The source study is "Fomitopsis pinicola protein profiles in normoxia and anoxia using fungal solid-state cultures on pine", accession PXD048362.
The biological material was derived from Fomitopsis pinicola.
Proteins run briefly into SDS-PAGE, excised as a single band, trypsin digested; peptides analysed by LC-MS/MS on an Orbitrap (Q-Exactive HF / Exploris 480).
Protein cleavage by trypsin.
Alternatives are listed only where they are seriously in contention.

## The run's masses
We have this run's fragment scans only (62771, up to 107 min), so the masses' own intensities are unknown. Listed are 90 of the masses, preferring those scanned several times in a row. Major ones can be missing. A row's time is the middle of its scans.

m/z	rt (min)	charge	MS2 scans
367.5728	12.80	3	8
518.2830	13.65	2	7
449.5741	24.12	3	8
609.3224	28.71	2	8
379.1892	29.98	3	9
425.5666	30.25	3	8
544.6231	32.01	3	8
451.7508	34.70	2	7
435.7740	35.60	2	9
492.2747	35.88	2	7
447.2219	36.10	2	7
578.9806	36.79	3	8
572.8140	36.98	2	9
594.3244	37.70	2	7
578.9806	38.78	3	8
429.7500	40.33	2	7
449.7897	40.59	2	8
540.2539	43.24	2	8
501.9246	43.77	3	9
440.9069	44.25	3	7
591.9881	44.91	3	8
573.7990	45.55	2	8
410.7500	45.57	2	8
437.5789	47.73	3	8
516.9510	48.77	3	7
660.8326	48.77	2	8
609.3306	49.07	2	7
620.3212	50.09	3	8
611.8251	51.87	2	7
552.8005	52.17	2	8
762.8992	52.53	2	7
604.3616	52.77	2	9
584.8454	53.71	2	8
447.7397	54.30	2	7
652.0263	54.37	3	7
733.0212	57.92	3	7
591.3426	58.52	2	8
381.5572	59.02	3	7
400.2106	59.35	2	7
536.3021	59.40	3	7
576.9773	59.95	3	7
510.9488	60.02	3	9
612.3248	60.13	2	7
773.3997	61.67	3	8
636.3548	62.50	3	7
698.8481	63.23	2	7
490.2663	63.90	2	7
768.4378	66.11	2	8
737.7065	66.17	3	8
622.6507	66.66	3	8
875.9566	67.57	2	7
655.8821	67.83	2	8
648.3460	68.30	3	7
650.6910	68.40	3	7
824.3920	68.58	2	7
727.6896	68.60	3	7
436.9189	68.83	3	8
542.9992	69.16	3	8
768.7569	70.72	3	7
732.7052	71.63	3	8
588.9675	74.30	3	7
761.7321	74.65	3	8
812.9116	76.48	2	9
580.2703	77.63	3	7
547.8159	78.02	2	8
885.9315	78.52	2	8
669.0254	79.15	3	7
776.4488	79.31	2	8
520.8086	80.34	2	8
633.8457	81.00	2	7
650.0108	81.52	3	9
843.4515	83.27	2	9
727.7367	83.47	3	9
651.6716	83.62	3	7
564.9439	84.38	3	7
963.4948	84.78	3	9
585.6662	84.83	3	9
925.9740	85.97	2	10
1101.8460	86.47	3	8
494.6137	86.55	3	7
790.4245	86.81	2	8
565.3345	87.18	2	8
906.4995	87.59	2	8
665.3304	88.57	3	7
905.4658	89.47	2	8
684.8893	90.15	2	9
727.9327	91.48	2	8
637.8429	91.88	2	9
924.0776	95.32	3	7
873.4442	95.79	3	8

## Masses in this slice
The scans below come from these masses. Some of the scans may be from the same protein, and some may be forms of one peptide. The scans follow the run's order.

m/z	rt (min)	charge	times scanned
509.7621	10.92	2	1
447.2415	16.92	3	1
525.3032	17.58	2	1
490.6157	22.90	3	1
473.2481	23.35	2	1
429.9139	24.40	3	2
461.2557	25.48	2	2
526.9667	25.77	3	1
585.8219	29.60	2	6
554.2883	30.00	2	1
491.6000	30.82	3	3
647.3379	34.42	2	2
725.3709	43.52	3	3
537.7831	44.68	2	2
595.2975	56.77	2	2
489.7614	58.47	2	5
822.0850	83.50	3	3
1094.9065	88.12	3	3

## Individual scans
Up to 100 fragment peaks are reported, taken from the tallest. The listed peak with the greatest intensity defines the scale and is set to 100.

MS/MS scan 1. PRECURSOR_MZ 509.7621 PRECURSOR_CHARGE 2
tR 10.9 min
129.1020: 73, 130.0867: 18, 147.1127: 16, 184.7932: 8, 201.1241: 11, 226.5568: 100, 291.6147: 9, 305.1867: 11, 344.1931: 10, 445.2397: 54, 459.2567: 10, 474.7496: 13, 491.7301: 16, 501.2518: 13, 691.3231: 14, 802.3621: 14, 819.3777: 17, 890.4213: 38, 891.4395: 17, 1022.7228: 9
Sequences that fit:
1) KAQAEGESAK | very strong
Fragment ions:
* 129.10 = y1-H2O
* 130.09 = y1-NH3
* 147.11 = y1
* 201.12 = y2-NH3
* 305.19 = y3
* 501.25 = prec-NH3²⁺
* 691.32 = y7
* 802.36 = y8-NH3
* 819.38 = y8
* 890.42 = y9

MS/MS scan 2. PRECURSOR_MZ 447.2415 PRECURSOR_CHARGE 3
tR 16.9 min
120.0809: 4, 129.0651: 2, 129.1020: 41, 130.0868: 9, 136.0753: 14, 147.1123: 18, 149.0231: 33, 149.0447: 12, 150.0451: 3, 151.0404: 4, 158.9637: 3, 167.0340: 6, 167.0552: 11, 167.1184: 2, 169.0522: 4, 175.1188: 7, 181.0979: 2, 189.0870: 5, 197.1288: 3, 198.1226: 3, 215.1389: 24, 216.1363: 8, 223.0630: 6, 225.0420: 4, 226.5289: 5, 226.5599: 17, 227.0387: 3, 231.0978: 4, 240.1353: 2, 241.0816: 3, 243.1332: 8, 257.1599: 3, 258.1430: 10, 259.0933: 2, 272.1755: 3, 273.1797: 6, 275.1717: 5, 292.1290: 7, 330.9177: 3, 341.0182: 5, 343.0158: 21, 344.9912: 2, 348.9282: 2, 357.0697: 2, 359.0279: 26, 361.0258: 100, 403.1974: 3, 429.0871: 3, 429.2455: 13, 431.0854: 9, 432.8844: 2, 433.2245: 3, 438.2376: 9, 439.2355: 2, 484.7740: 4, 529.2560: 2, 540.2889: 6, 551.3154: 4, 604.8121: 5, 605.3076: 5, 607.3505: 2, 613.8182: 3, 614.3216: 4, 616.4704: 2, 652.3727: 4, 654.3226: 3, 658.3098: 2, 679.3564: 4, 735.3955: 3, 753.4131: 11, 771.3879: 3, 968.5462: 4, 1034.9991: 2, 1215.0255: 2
Sequences that fit:
1) LEESKTTIYQK | very strong
Fragment ions:
* 129.10 = y1-H2O
* 130.09 = y1-NH3
* 136.08 = Y immonium
* 147.11 = y1
* 215.14 = a2
* 243.13 = b2
* 257.16 = y2-H2O
* 258.14 = y2-NH3
* 275.17 = y2
* 438.24 = y3
* 484.77 = y8²⁺
* 540.29 = y9-H2O²⁺
* 551.32 = y4
* 604.81 = y10-H2O²⁺
* 605.31 = y10-NH3²⁺
* 613.82 = y10²⁺
* 614.32 = y10²⁺ M+1
* 652.37 = y5
* 735.40 = y6-H2O
* 753.41 = y6
* 771.39 = b7-H2O
* 968.55 = y8

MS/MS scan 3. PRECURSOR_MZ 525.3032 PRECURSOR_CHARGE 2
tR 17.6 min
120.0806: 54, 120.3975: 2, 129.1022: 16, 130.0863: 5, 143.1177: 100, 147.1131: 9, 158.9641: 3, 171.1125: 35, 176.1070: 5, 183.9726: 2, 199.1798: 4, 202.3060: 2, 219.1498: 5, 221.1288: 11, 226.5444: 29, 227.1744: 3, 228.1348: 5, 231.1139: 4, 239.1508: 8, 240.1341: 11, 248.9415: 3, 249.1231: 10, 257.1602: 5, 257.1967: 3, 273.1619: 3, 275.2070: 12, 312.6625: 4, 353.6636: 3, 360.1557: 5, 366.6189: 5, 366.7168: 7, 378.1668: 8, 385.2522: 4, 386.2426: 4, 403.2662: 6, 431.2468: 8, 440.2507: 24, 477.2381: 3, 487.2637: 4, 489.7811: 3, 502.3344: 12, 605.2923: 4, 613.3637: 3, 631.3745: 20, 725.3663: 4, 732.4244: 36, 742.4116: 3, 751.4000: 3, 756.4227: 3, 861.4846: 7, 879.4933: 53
Sequences that fit:
1) AVFTEVQKK | very strong
Fragment ions:
* 120.08 = F immonium
* 129.10 = y1-H2O
* 130.09 = y1-NH3
* 143.12 = a2
* 147.11 = y1
* 171.11 = b2
* 221.13 = int FT-CO
* 228.13 = int VQ
* 231.11 = int FT-H2O
* 249.12 = int FT
* 257.16 = int QK
* 257.20 = y2-H2O
* 275.21 = y2
* 360.16 = int FTE-H2O
* 366.72 = y6²⁺
* 378.17 = int FTE
* 386.24 = y3-NH3
* 403.27 = y3
* 431.25 = y7-H2O²⁺
* 440.25 = y7²⁺
* 489.78 = y8²⁺
* 502.33 = y4
* 613.36 = y5-H2O
* 631.37 = y5
* 732.42 = y6
* 861.48 = y7-H2O
* 879.49 = y7

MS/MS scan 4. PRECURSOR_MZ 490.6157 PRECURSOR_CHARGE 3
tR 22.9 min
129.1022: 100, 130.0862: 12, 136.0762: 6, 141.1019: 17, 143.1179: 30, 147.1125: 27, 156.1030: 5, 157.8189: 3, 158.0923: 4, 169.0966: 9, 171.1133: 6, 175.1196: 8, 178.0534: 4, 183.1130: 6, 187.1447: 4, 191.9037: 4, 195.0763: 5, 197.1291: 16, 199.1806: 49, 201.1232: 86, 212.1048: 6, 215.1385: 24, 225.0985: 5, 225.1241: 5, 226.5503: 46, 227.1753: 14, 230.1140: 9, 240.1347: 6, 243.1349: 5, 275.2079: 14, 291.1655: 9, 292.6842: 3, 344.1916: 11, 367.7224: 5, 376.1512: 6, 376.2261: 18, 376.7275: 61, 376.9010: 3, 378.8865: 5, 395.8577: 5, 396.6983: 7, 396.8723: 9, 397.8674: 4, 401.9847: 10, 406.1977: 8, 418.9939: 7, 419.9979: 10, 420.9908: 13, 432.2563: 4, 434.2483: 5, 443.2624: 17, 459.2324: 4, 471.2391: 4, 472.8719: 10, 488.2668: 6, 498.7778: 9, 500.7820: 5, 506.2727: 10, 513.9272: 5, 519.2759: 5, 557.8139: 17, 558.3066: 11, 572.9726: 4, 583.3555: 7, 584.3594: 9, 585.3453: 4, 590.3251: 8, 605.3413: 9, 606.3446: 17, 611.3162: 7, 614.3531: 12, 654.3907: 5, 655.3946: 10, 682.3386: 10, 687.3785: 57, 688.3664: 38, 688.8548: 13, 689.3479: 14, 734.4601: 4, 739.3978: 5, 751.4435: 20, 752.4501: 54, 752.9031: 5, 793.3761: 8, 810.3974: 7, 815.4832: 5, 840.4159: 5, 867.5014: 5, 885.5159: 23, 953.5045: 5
Sequences that fit:
1) ELLTQPLREDKK | very strong
Fragment ions:
* 129.10 = y1-H2O
* 130.09 = y1-NH3
* 147.11 = y1
* 215.14 = a2
* 225.12 = b2-H2O
* 243.13 = b2
* 275.21 = y2
* 434.25 = y7-H2O²⁺
* 443.26 = y7²⁺
* 498.78 = y8-NH3²⁺
* 519.28 = y4
* 557.81 = y9²⁺
* 605.34 = y10-H2O²⁺
* 614.35 = y10²⁺
* 867.50 = y7-H2O
* 885.52 = y7

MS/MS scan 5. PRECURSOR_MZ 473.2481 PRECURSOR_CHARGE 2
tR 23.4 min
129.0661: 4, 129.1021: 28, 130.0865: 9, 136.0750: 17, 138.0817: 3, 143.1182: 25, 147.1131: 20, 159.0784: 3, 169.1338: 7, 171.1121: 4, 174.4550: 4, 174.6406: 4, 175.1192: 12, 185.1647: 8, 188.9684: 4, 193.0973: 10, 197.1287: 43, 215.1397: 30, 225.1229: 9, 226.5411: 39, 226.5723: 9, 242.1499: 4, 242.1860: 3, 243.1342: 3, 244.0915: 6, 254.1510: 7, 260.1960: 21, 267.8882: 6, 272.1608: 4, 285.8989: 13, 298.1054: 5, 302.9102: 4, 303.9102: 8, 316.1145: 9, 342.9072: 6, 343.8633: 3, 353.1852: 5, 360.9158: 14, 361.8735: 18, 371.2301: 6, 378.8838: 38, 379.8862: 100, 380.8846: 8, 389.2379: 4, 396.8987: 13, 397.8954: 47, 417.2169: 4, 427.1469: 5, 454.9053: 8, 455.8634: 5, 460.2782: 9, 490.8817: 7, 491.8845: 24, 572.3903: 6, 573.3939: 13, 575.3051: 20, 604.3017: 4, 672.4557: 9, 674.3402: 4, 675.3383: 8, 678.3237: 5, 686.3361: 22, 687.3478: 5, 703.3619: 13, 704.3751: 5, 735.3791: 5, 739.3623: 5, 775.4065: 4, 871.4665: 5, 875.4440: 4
Sequences that fit:
1) ELQDAELK | very strong
Fragment ions:
* 129.10 = y1-H2O
* 130.09 = y1-NH3
* 147.11 = y1
* 215.14 = a2
* 225.12 = b2-H2O
* 242.19 = y2-H2O
* 243.13 = b2
* 260.20 = y2
* 298.11 = int DAE-H2O
* 316.11 = int DAE
* 353.19 = b3-H2O
* 371.23 = y3-H2O
* 389.24 = y3
* 460.28 = y4
* 575.31 = y5
* 686.34 = y6-NH3
* 703.36 = y6

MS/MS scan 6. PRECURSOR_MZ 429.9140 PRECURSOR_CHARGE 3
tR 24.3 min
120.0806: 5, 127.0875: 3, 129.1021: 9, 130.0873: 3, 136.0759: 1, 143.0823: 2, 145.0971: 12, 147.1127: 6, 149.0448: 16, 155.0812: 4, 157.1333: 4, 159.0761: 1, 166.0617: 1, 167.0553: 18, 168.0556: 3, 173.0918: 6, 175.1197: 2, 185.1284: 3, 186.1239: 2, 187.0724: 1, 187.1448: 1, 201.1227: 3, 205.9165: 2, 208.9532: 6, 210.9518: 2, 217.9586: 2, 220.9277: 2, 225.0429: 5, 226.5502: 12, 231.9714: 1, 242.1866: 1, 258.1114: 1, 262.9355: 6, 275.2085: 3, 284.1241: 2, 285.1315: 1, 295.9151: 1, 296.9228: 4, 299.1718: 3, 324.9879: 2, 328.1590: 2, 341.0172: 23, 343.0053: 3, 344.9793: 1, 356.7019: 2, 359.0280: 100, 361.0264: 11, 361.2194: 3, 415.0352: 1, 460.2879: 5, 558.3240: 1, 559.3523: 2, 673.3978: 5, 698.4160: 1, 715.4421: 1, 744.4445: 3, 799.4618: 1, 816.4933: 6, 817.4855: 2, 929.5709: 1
Sequences that fit:
1) TAADITNNVIKK | strong
Fragment ions:
* 129.10 = y1-H2O
* 130.09 = y1-NH3
* 145.10 = a2
* 147.11 = y1
* 155.08 = b2-H2O
* 173.09 = b2
* 275.21 = y2
* 558.32 = y10²⁺
* 698.42 = y6-NH3
* 715.44 = y6
* 799.46 = y7-NH3
* 816.49 = y7
* 929.57 = y8
Likely also present: LANVVVSR, 2+, precursor 429.26. Ions: y1 175.12, b2 185.13, b3 299.17, y3 361.22, y4 460.29, y5 559.35, y6 673.40

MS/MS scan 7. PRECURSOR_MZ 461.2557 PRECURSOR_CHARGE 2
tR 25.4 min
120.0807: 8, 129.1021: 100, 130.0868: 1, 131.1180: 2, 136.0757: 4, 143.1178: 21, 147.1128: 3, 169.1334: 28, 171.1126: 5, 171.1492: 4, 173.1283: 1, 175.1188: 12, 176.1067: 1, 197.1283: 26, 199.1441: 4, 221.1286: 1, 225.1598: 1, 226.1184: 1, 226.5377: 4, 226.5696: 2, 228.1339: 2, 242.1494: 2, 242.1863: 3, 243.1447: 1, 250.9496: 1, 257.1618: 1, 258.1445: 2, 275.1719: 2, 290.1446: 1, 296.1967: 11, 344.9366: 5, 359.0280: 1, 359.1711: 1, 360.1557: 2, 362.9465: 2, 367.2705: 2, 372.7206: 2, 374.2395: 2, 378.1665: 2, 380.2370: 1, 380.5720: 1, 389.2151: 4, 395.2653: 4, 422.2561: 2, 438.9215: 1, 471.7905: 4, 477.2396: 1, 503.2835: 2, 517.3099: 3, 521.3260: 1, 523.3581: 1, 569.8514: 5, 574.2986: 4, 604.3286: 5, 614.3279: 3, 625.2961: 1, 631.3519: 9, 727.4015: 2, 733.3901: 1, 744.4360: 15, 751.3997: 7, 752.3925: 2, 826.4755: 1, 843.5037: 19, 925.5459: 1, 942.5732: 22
Against scan 3, the neutral mass is about 128.09 Da lighter. Shared peaks include scan 3's b2 and y1. Shifted by that mass: scan 3's y3 to 275.17 (y2 here), y4 to 374.24 (y3 here), y5 to 503.28 (y4 here), y6 to 604.33 (y5 here), y7 to 751.40 (y6 here).
Sequences that fit:
1) AVFTEVQK | strong
Fragment ions:
* 120.08 = F immonium
* 129.10 = y1-H2O
* 130.09 = y1-NH3
* 143.12 = a2
* 147.11 = y1
* 171.11 = b2
* 257.16 = y2-H2O
* 258.14 = y2-NH3
* 275.17 = y2
* 374.24 = y3
* 503.28 = y4
* 604.33 = y5
* 733.39 = y6-H2O
* 751.40 = y6

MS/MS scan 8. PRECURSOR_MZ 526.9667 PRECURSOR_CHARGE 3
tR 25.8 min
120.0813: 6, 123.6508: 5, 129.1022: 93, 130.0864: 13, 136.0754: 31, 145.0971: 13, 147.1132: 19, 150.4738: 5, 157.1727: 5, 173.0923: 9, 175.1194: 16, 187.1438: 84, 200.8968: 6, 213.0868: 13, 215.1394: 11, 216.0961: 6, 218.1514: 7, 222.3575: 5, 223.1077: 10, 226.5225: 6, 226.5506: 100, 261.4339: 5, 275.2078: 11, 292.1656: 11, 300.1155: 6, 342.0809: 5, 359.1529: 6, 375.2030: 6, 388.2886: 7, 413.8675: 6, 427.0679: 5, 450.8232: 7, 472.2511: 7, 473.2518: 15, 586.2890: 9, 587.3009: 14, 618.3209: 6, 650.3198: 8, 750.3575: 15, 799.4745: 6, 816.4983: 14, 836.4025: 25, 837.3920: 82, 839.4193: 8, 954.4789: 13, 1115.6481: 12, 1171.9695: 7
Compared with scan 6, the neutral mass is about 291.16 Da heavier. Recurring here: that scan's y1, y2 and y7.
Sequences that fit:
1) YKTAADITNNVIKK | very strong
Fragment ions:
* 129.10 = y1-H2O
* 130.09 = y1-NH3
* 136.08 = Y immonium
* 147.11 = y1
* 275.21 = y2
* 292.17 = b2
* 375.20 = b3-H2O
* 388.29 = y3
* 587.30 = b11-H2O²⁺
* 650.32 = b6
* 799.47 = y7-NH3
* 816.50 = y7
* 1115.65 = y10

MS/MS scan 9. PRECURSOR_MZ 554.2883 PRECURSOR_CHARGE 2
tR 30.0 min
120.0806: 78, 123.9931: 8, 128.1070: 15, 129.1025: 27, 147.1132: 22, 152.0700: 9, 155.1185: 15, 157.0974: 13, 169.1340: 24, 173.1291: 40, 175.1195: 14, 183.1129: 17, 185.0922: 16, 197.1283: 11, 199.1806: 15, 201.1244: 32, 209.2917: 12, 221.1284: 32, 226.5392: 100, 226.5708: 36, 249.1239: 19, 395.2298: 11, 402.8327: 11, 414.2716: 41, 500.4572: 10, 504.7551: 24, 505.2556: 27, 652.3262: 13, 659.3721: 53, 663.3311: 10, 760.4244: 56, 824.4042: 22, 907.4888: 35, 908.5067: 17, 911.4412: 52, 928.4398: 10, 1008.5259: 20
Sequences that fit:
1) VPSTAAADFTK | very strong
Fragment ions:
* 120.08 = F immonium
* 129.10 = y1-H2O
* 147.11 = y1
* 169.13 = a2
* 197.13 = b2
* 395.23 = y3
* 504.76 = y10²⁺
* 505.26 = y10²⁺ M+1
* 652.33 = y6
* 824.40 = y8
* 911.44 = y9
Likely also present: VTFTGSTPVAK, 2+, precursor 554.31. Ions: b2 201.12, y4 414.27, y7 659.37, y8 760.42, y9 907.49

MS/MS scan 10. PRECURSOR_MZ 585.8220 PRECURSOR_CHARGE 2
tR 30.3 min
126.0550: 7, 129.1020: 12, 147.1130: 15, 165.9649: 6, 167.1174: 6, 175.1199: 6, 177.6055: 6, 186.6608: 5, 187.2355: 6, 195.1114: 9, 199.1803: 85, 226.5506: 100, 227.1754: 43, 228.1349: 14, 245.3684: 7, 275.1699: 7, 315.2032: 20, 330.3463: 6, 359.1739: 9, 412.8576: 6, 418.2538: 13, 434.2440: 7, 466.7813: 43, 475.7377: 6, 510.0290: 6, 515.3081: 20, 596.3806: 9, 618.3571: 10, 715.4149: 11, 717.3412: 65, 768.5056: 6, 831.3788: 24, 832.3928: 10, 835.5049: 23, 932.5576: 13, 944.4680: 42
Sequences that fit:
1) IILNPSEEQK | very strong
Fragment ions:
* 129.10 = y1-H2O
* 147.11 = y1
* 199.18 = a2
* 227.18 = b2
* 228.13 = int LN
* 275.17 = y2
* 359.17 = y6²⁺
* 717.34 = y6
* 831.38 = y7
* 944.47 = y8
Likely also present: AAPPPAAPAIPAK, 2+, precursor 586.35. Ions: y3 315.20, y6 596.38, y9 835.50, y10 932.56

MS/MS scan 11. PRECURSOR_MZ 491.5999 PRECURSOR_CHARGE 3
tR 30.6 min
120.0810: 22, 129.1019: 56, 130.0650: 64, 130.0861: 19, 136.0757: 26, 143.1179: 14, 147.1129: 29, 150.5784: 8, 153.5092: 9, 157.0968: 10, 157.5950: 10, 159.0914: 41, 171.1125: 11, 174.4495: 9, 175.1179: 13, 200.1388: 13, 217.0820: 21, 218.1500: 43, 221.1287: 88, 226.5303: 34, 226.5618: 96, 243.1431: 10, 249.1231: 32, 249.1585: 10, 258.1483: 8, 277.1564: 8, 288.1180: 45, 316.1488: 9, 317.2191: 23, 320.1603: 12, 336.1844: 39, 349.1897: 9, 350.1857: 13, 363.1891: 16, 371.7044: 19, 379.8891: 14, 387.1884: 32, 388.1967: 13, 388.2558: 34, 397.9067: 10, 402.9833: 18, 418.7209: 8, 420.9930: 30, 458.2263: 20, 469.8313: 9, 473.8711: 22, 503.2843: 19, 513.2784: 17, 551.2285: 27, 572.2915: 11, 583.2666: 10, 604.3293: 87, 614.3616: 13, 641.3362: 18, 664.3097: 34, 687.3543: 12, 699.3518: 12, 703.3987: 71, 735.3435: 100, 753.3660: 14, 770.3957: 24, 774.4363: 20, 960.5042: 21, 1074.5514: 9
Sequences that fit:
1) VGNKNWAVTDAVAK | very strong
Fragment ions:
* 129.10 = a2
* 130.09 = y1-NH3
* 147.11 = y1
* 157.10 = b2
* 159.09 = W immonium
* 200.14 = y2-H2O
* 218.15 = y2
* 243.14 = a3
* 288.12 = int TDA
* 316.15 = int VTD
* 317.22 = y3
* 350.19 = b6²⁺
* 387.19 = int AVTD
* 388.26 = y4
* 503.28 = y5
* 513.28 = b5
* 604.33 = y6
* 687.35 = y13²⁺
* 699.35 = b6
* 703.40 = y7
* 753.37 = b7-NH3
* 770.40 = b7
* 774.44 = y8
* 960.50 = y9
* 1074.55 = y10
Likely also present: TFAIEC[Carbamidomethyl]SR, 2+, precursor 492.23. Ions: y1 175.12, b2 249.12, b3 320.16, y4 551.23, y5 664.31, y6 735.34

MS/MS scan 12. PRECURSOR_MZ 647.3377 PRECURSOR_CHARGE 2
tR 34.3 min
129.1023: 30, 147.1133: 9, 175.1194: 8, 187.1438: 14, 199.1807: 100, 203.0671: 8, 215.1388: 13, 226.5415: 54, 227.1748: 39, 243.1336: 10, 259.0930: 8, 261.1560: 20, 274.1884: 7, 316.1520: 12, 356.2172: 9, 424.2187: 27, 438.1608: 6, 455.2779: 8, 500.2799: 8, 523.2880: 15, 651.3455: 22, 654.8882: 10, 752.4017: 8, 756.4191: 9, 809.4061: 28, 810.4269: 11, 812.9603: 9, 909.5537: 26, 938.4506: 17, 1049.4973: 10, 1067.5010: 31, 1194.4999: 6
Sequences that fit:
1) LLEEGTGAVYNK | very strong
Fragment ions:
* 129.10 = y1-H2O
* 147.11 = y1
* 199.18 = a2
* 215.14 = int LE-CO
* 227.17 = b2
* 243.13 = int LE
* 259.09 = int EE
* 261.16 = y2
* 356.22 = b3
* 424.22 = y3
* 523.29 = y4
* 651.35 = y6
* 752.40 = y7
* 809.41 = y8
* 938.45 = y9
* 1049.50 = y10-H2O
* 1067.50 = y10

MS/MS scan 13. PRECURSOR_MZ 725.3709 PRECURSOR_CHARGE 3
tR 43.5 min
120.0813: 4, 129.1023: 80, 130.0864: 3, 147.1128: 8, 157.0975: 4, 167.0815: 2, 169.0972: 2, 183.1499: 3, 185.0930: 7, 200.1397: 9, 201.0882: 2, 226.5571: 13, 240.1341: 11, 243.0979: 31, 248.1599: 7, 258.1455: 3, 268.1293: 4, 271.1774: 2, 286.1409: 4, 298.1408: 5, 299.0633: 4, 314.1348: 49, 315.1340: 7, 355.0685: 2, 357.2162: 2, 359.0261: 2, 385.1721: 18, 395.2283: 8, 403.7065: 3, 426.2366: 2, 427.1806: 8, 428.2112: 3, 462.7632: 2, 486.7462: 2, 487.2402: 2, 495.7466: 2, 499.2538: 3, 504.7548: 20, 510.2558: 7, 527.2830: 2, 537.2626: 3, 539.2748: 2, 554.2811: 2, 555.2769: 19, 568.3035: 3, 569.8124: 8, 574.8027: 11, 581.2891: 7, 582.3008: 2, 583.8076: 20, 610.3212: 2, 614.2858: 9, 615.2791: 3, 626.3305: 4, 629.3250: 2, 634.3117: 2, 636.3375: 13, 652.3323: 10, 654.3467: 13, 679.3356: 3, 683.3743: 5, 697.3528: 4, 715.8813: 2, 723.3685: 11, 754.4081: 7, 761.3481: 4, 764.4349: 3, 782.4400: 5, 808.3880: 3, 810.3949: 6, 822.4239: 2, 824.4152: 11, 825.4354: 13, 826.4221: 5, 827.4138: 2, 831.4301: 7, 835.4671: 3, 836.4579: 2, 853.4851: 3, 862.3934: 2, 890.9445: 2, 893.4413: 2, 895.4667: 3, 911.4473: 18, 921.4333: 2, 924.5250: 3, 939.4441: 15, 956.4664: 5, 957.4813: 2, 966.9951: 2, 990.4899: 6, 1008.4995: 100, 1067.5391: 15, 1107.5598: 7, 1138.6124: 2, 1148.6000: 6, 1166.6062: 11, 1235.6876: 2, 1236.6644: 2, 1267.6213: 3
Compared with scan 9, the neutral mass is about 1066.53 Da heavier. Recurring here: that scan's y1, y3, y6, y8, y9 and y10²⁺.
Sequences that fit:
1) [Acetyl]-AEAAKPAEEKVPSTAAADFTK | very strong
Fragment ions:
* 120.08 = F immonium
* 129.10 = y1-H2O
* 130.09 = y1-NH3
* 147.11 = y1
* 157.10 = int PS-CO
* 167.08 = int PS-H2O
* 169.10 = int PA
* 185.09 = int PS
* 200.14 = int AK
* 201.09 = int EA
* 240.13 = int EK-H2O
* 243.10 = b2
* 248.16 = y2
* 258.15 = int EK
* 271.18 = int AAK
* 286.14 = a3
* 298.14 = int PAE
* 314.13 = b3
* 357.22 = int EKV
* 385.17 = b4
* 395.23 = y3
* 403.71 = y8-H2O²⁺
* 426.24 = int KPAE
* 427.18 = int PAEE
* 428.21 = int PSTAA
* 495.75 = y10-H2O²⁺
* 499.25 = int PSTAAA
* 504.75 = y10²⁺
* 510.26 = y4
* 554.28 = y11²⁺
* 555.28 = int PAEEK
* 574.80 = b11-H2O²⁺
* 581.29 = y5
* 583.81 = b11²⁺
* 610.32 = b6
* 634.31 = y6-H2O
* 652.33 = y6
* 654.35 = int PAEEKV
* 723.37 = y7
* 810.39 = b8
* 822.42 = y16-H2O²⁺
* 824.42 = y8
* 831.43 = y16²⁺
* 893.44 = y9-H2O
* 895.47 = y17²⁺
* 911.45 = y9
* 921.43 = b9-H2O
* 939.44 = b9
* 990.49 = y10-H2O
* 1008.50 = y10
* 1067.54 = b10
* 1107.56 = y11
* 1138.61 = a11
* 1148.60 = b11-H2O
* 1166.61 = b11

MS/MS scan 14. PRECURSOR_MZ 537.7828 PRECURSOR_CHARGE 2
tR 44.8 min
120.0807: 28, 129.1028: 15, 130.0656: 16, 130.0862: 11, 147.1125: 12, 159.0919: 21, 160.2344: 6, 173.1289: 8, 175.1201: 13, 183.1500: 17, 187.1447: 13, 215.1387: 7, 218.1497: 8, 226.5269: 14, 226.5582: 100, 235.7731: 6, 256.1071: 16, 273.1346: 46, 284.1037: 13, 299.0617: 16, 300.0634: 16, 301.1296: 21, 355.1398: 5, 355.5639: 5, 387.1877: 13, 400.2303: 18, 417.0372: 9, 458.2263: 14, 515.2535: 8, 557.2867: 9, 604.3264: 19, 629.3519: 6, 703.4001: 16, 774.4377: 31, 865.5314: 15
Relative to scan 11, the neutral mass is about 398.23 Da lighter. Recurring here: that scan's y1, y2, y6, y7 and y8. Moved by the same mass: that scan's b6 to 301.13 (b2 here).
Sequences that fit:
1) NWAVTDAVAK | very strong
Fragment ions:
* 129.10 = y1-H2O
* 130.09 = y1-NH3
* 147.11 = y1
* 159.09 = W immonium
* 218.15 = y2
* 273.13 = a2
* 284.10 = b2-NH3
* 301.13 = b2
* 355.14 = b3-NH3
* 387.19 = int AVTD
* 604.33 = y6
* 703.40 = y7
* 774.44 = y8

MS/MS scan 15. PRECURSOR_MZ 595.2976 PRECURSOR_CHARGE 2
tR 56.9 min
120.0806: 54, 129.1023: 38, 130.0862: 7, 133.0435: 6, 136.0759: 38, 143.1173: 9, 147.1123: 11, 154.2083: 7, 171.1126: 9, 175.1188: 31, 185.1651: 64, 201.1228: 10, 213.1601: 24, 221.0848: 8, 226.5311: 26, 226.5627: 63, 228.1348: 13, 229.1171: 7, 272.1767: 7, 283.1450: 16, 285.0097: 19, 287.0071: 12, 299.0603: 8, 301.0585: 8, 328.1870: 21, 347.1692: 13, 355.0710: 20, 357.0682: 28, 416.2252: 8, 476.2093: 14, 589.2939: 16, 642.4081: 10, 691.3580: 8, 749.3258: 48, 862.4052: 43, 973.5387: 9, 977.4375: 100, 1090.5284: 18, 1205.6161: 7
Sequences that fit:
1) VLDLC[Carbamidomethyl]IEGDR | very strong
Fragment ions:
* 133.04 = C(cam) immonium
* 175.12 = y1
* 185.17 = a2
* 201.12 = int LD-CO
* 213.16 = b2
* 229.12 = int LD
* 328.19 = b3
* 347.17 = y3
* 476.21 = y4
* 589.29 = y5
* 749.33 = y6
* 862.41 = y7
* 977.44 = y8
* 1090.53 = y9

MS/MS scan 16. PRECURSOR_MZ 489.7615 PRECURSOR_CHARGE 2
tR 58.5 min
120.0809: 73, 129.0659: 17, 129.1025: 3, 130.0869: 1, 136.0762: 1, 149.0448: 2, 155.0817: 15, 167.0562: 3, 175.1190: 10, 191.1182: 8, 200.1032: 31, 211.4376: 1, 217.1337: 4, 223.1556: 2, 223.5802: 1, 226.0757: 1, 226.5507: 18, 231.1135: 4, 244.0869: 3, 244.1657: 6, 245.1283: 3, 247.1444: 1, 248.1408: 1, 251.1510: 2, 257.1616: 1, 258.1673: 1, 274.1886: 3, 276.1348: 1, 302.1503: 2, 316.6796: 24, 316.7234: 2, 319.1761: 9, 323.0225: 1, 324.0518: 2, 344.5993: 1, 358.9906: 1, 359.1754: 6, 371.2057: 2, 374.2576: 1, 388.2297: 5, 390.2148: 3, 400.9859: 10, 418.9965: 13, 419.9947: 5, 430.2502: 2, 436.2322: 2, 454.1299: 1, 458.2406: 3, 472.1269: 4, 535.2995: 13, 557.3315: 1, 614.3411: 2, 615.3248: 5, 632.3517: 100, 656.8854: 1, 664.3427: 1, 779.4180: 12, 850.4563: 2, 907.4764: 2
Sequences that fit:
1) AGAFPFNVR | very strong
Fragment ions:
* 120.08 = F immonium
* 129.07 = b2
* 175.12 = y1
* 200.10 = b3
* 217.13 = int FP-CO
* 245.13 = int FP
* 257.16 = y2-NH3
* 274.19 = y2
* 276.13 = int GAF
* 316.68 = y5²⁺
* 371.21 = y3-NH3
* 388.23 = y3
* 390.21 = y6²⁺
* 458.24 = int PFNV
* 535.30 = y4
* 615.32 = y5-NH3
* 632.35 = y5
* 779.42 = y6
* 850.46 = y7
* 907.48 = y8

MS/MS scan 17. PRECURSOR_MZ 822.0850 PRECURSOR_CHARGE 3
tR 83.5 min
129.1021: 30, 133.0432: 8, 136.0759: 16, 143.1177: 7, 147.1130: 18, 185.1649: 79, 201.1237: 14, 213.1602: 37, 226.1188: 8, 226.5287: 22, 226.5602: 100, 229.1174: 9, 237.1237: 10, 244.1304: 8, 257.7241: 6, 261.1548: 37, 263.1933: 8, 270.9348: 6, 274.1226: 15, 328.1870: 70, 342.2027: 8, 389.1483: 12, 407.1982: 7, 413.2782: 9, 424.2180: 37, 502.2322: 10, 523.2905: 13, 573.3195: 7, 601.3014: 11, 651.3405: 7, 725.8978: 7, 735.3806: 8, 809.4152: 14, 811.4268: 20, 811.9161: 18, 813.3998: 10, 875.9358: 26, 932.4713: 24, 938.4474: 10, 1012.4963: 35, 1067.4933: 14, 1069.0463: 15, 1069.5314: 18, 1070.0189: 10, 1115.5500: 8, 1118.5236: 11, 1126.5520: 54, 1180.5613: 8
Against scan 12, this peptide measures about 1170.57 Da heavier. Recurring here: that scan's y1, y2, y3, y4, y6, y8, y9 and y10.
Sequences that fit:
1) VLDLC[Carbamidomethyl]IEGDRLLEEGTGAVYNK | very strong
Fragment ions:
* 129.10 = y1-H2O
* 133.04 = C(cam) immonium
* 136.08 = Y immonium
* 147.11 = y1
* 185.16 = a2
* 201.12 = int LD-CO
* 213.16 = b2
* 229.12 = int LD
* 244.13 = y2-NH3
* 261.15 = y2
* 274.12 = int LC[Carbamidomethyl]
* 328.19 = b3
* 342.20 = int LDL
* 389.15 = int DLC[Carbamidomethyl]
* 407.20 = y3-NH3
* 424.22 = y3
* 502.23 = int LDLC[Carbamidomethyl]
* 523.29 = y4
* 601.30 = b5
* 651.34 = y6
* 735.38 = y7-NH3
* 809.42 = y8
* 811.43 = y15²⁺
* 875.94 = y16²⁺
* 932.47 = y17²⁺
* 938.45 = y9
* 1012.50 = y18²⁺
* 1067.49 = y10
* 1069.05 = y19²⁺
* 1126.55 = y20²⁺
* 1180.56 = y11

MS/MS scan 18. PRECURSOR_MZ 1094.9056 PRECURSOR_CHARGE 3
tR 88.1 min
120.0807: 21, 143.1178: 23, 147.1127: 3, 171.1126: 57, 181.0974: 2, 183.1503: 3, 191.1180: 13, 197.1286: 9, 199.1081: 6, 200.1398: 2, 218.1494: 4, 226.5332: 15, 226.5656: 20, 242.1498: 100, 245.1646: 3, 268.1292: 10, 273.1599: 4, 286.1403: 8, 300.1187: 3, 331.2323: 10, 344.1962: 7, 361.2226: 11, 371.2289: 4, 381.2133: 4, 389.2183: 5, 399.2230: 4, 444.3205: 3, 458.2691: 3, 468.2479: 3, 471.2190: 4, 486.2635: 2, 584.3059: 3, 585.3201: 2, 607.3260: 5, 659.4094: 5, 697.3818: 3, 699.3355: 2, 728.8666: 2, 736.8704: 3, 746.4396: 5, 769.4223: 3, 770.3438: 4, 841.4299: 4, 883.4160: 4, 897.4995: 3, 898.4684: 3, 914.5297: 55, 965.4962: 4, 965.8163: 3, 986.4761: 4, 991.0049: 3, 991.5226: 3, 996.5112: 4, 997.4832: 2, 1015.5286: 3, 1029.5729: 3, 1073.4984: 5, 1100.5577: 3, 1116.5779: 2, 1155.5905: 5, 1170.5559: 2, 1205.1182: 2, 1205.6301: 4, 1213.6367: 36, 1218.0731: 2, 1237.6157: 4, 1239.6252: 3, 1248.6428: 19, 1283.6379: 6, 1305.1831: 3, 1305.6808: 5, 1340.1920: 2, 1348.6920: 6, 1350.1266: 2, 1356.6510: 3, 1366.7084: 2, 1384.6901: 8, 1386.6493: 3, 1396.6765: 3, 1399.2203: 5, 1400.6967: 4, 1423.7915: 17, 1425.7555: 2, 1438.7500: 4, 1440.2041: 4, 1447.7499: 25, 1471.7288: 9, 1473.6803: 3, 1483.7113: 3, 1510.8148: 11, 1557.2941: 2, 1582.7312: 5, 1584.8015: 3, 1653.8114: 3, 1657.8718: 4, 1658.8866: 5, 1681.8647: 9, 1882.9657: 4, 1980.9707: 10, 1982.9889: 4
Sequences that fit:
1) GIAFPTSISVNNTVSHFSPLPSDPASSQILAK | very strong
Fragment ions:
* 120.08 = F immonium
* 143.12 = a2
* 147.11 = y1
* 171.11 = b2
* 181.10 = int PT-H2O
* 199.11 = int PT
* 200.14 = y2-H2O
* 218.15 = y2
* 242.15 = b3
* 268.13 = int PTS-H2O
* 286.14 = int PTS
* 300.12 = int PSD
* 331.23 = y3
* 361.22 = a4
* 389.22 = b4
* 399.22 = int PTSI
* 444.32 = y4
* 471.22 = int PASSQ
* 486.26 = b5
* 584.31 = int PASSQI
* 585.32 = int PTSISV
* 607.33 = y12²⁺
* 659.41 = y6
* 746.44 = y7
* 769.42 = b8-H2O
* 897.50 = y9-NH3
* 914.53 = y9
* 991.00 = y19²⁺
* 1029.57 = y10
* 1116.58 = y11
* 1155.59 = y22²⁺
* 1205.12 = y23²⁺
* 1205.63 = y23²⁺ M+1
* 1213.64 = y12
* 1239.63 = y24-H2O²⁺
* 1248.64 = y24²⁺
* 1305.18 = y25²⁺
* 1305.68 = y25²⁺ M+1
* 1340.19 = y26-NH3²⁺
* 1348.69 = y26²⁺
* 1384.69 = b14-NH3
* 1399.22 = y27²⁺
* 1423.79 = y14
* 1438.75 = y28-H2O²⁺
* 1447.75 = y28²⁺
* 1471.73 = b15-NH3
* 1510.81 = y15
* 1657.87 = y16
* 1658.89 = y16 M+1

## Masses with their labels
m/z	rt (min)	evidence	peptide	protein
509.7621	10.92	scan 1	KAQAEGESAK	Peptidase M24 domain-containing protein (S8FTC9)
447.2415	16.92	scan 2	LEESKTTIYQK	Peptidase M24 domain-containing protein (S8FTC9)
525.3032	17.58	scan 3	AVFTEVQKK	Peptidase M24 domain-containing protein (S8FTC9)
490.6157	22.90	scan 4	ELLTQPLREDKK	Peptidase M24 domain-containing protein (S8FTC9)
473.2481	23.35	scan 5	ELQDAELK	Peptidase M24 domain-containing protein (S8FTC9)
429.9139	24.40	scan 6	TAADITNNVIKK	Peptidase M24 domain-containing protein (S8FTC9)
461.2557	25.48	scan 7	AVFTEVQK	Peptidase M24 domain-containing protein (S8FTC9)
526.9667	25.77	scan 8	YKTAADITNNVIKK	Peptidase M24 domain-containing protein (S8FTC9)
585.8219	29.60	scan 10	IILNPSEEQK	Peptidase M24 domain-containing protein (S8FTC9)
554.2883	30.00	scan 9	VPSTAAADFTK	Peptidase M24 domain-containing protein (S8FTC9)
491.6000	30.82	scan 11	VGNKNWAVTDAVAK	Peptidase M24 domain-containing protein (S8FTC9)
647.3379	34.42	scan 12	LLEEGTGAVYNK	Peptidase M24 domain-containing protein (S8FTC9)
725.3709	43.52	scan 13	[Acetyl]-AEAAKPAEEKVPSTAAADFTK	Peptidase M24 domain-containing protein (S8FTC9)
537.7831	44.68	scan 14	NWAVTDAVAK	Peptidase M24 domain-containing protein (S8FTC9)
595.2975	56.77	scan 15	VLDLC[Carbamidomethyl]IEGDR	Peptidase M24 domain-containing protein (S8FTC9)
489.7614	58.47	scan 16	AGAFPFNVR	Peptidase M24 domain-containing protein (S8FTC9)
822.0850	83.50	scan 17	VLDLC[Carbamidomethyl]IEGDRLLEEGTGAVYNK	Peptidase M24 domain-containing protein (S8FTC9)
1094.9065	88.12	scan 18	GIAFPTSISVNNTVSHFSPLPSDPASSQILAK	Peptidase M24 domain-containing protein (S8FTC9)

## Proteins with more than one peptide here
- Scans 1, 2, 3, 4, 5, 6, 7, 8, 9, 10, 11, 12, 13, 14, 15, 16, 17 and 18: 18 peptides of Peptidase M24 domain-containing protein (FOMPIDRAFT_1023315, S8FTC9, Fomitopsis schrenkii). These scans cover residues 2-36, 47-68, 78-109, 166-179, 208-217, 247-257, 272-289, 358-377 and 382-391 of its 393 residues.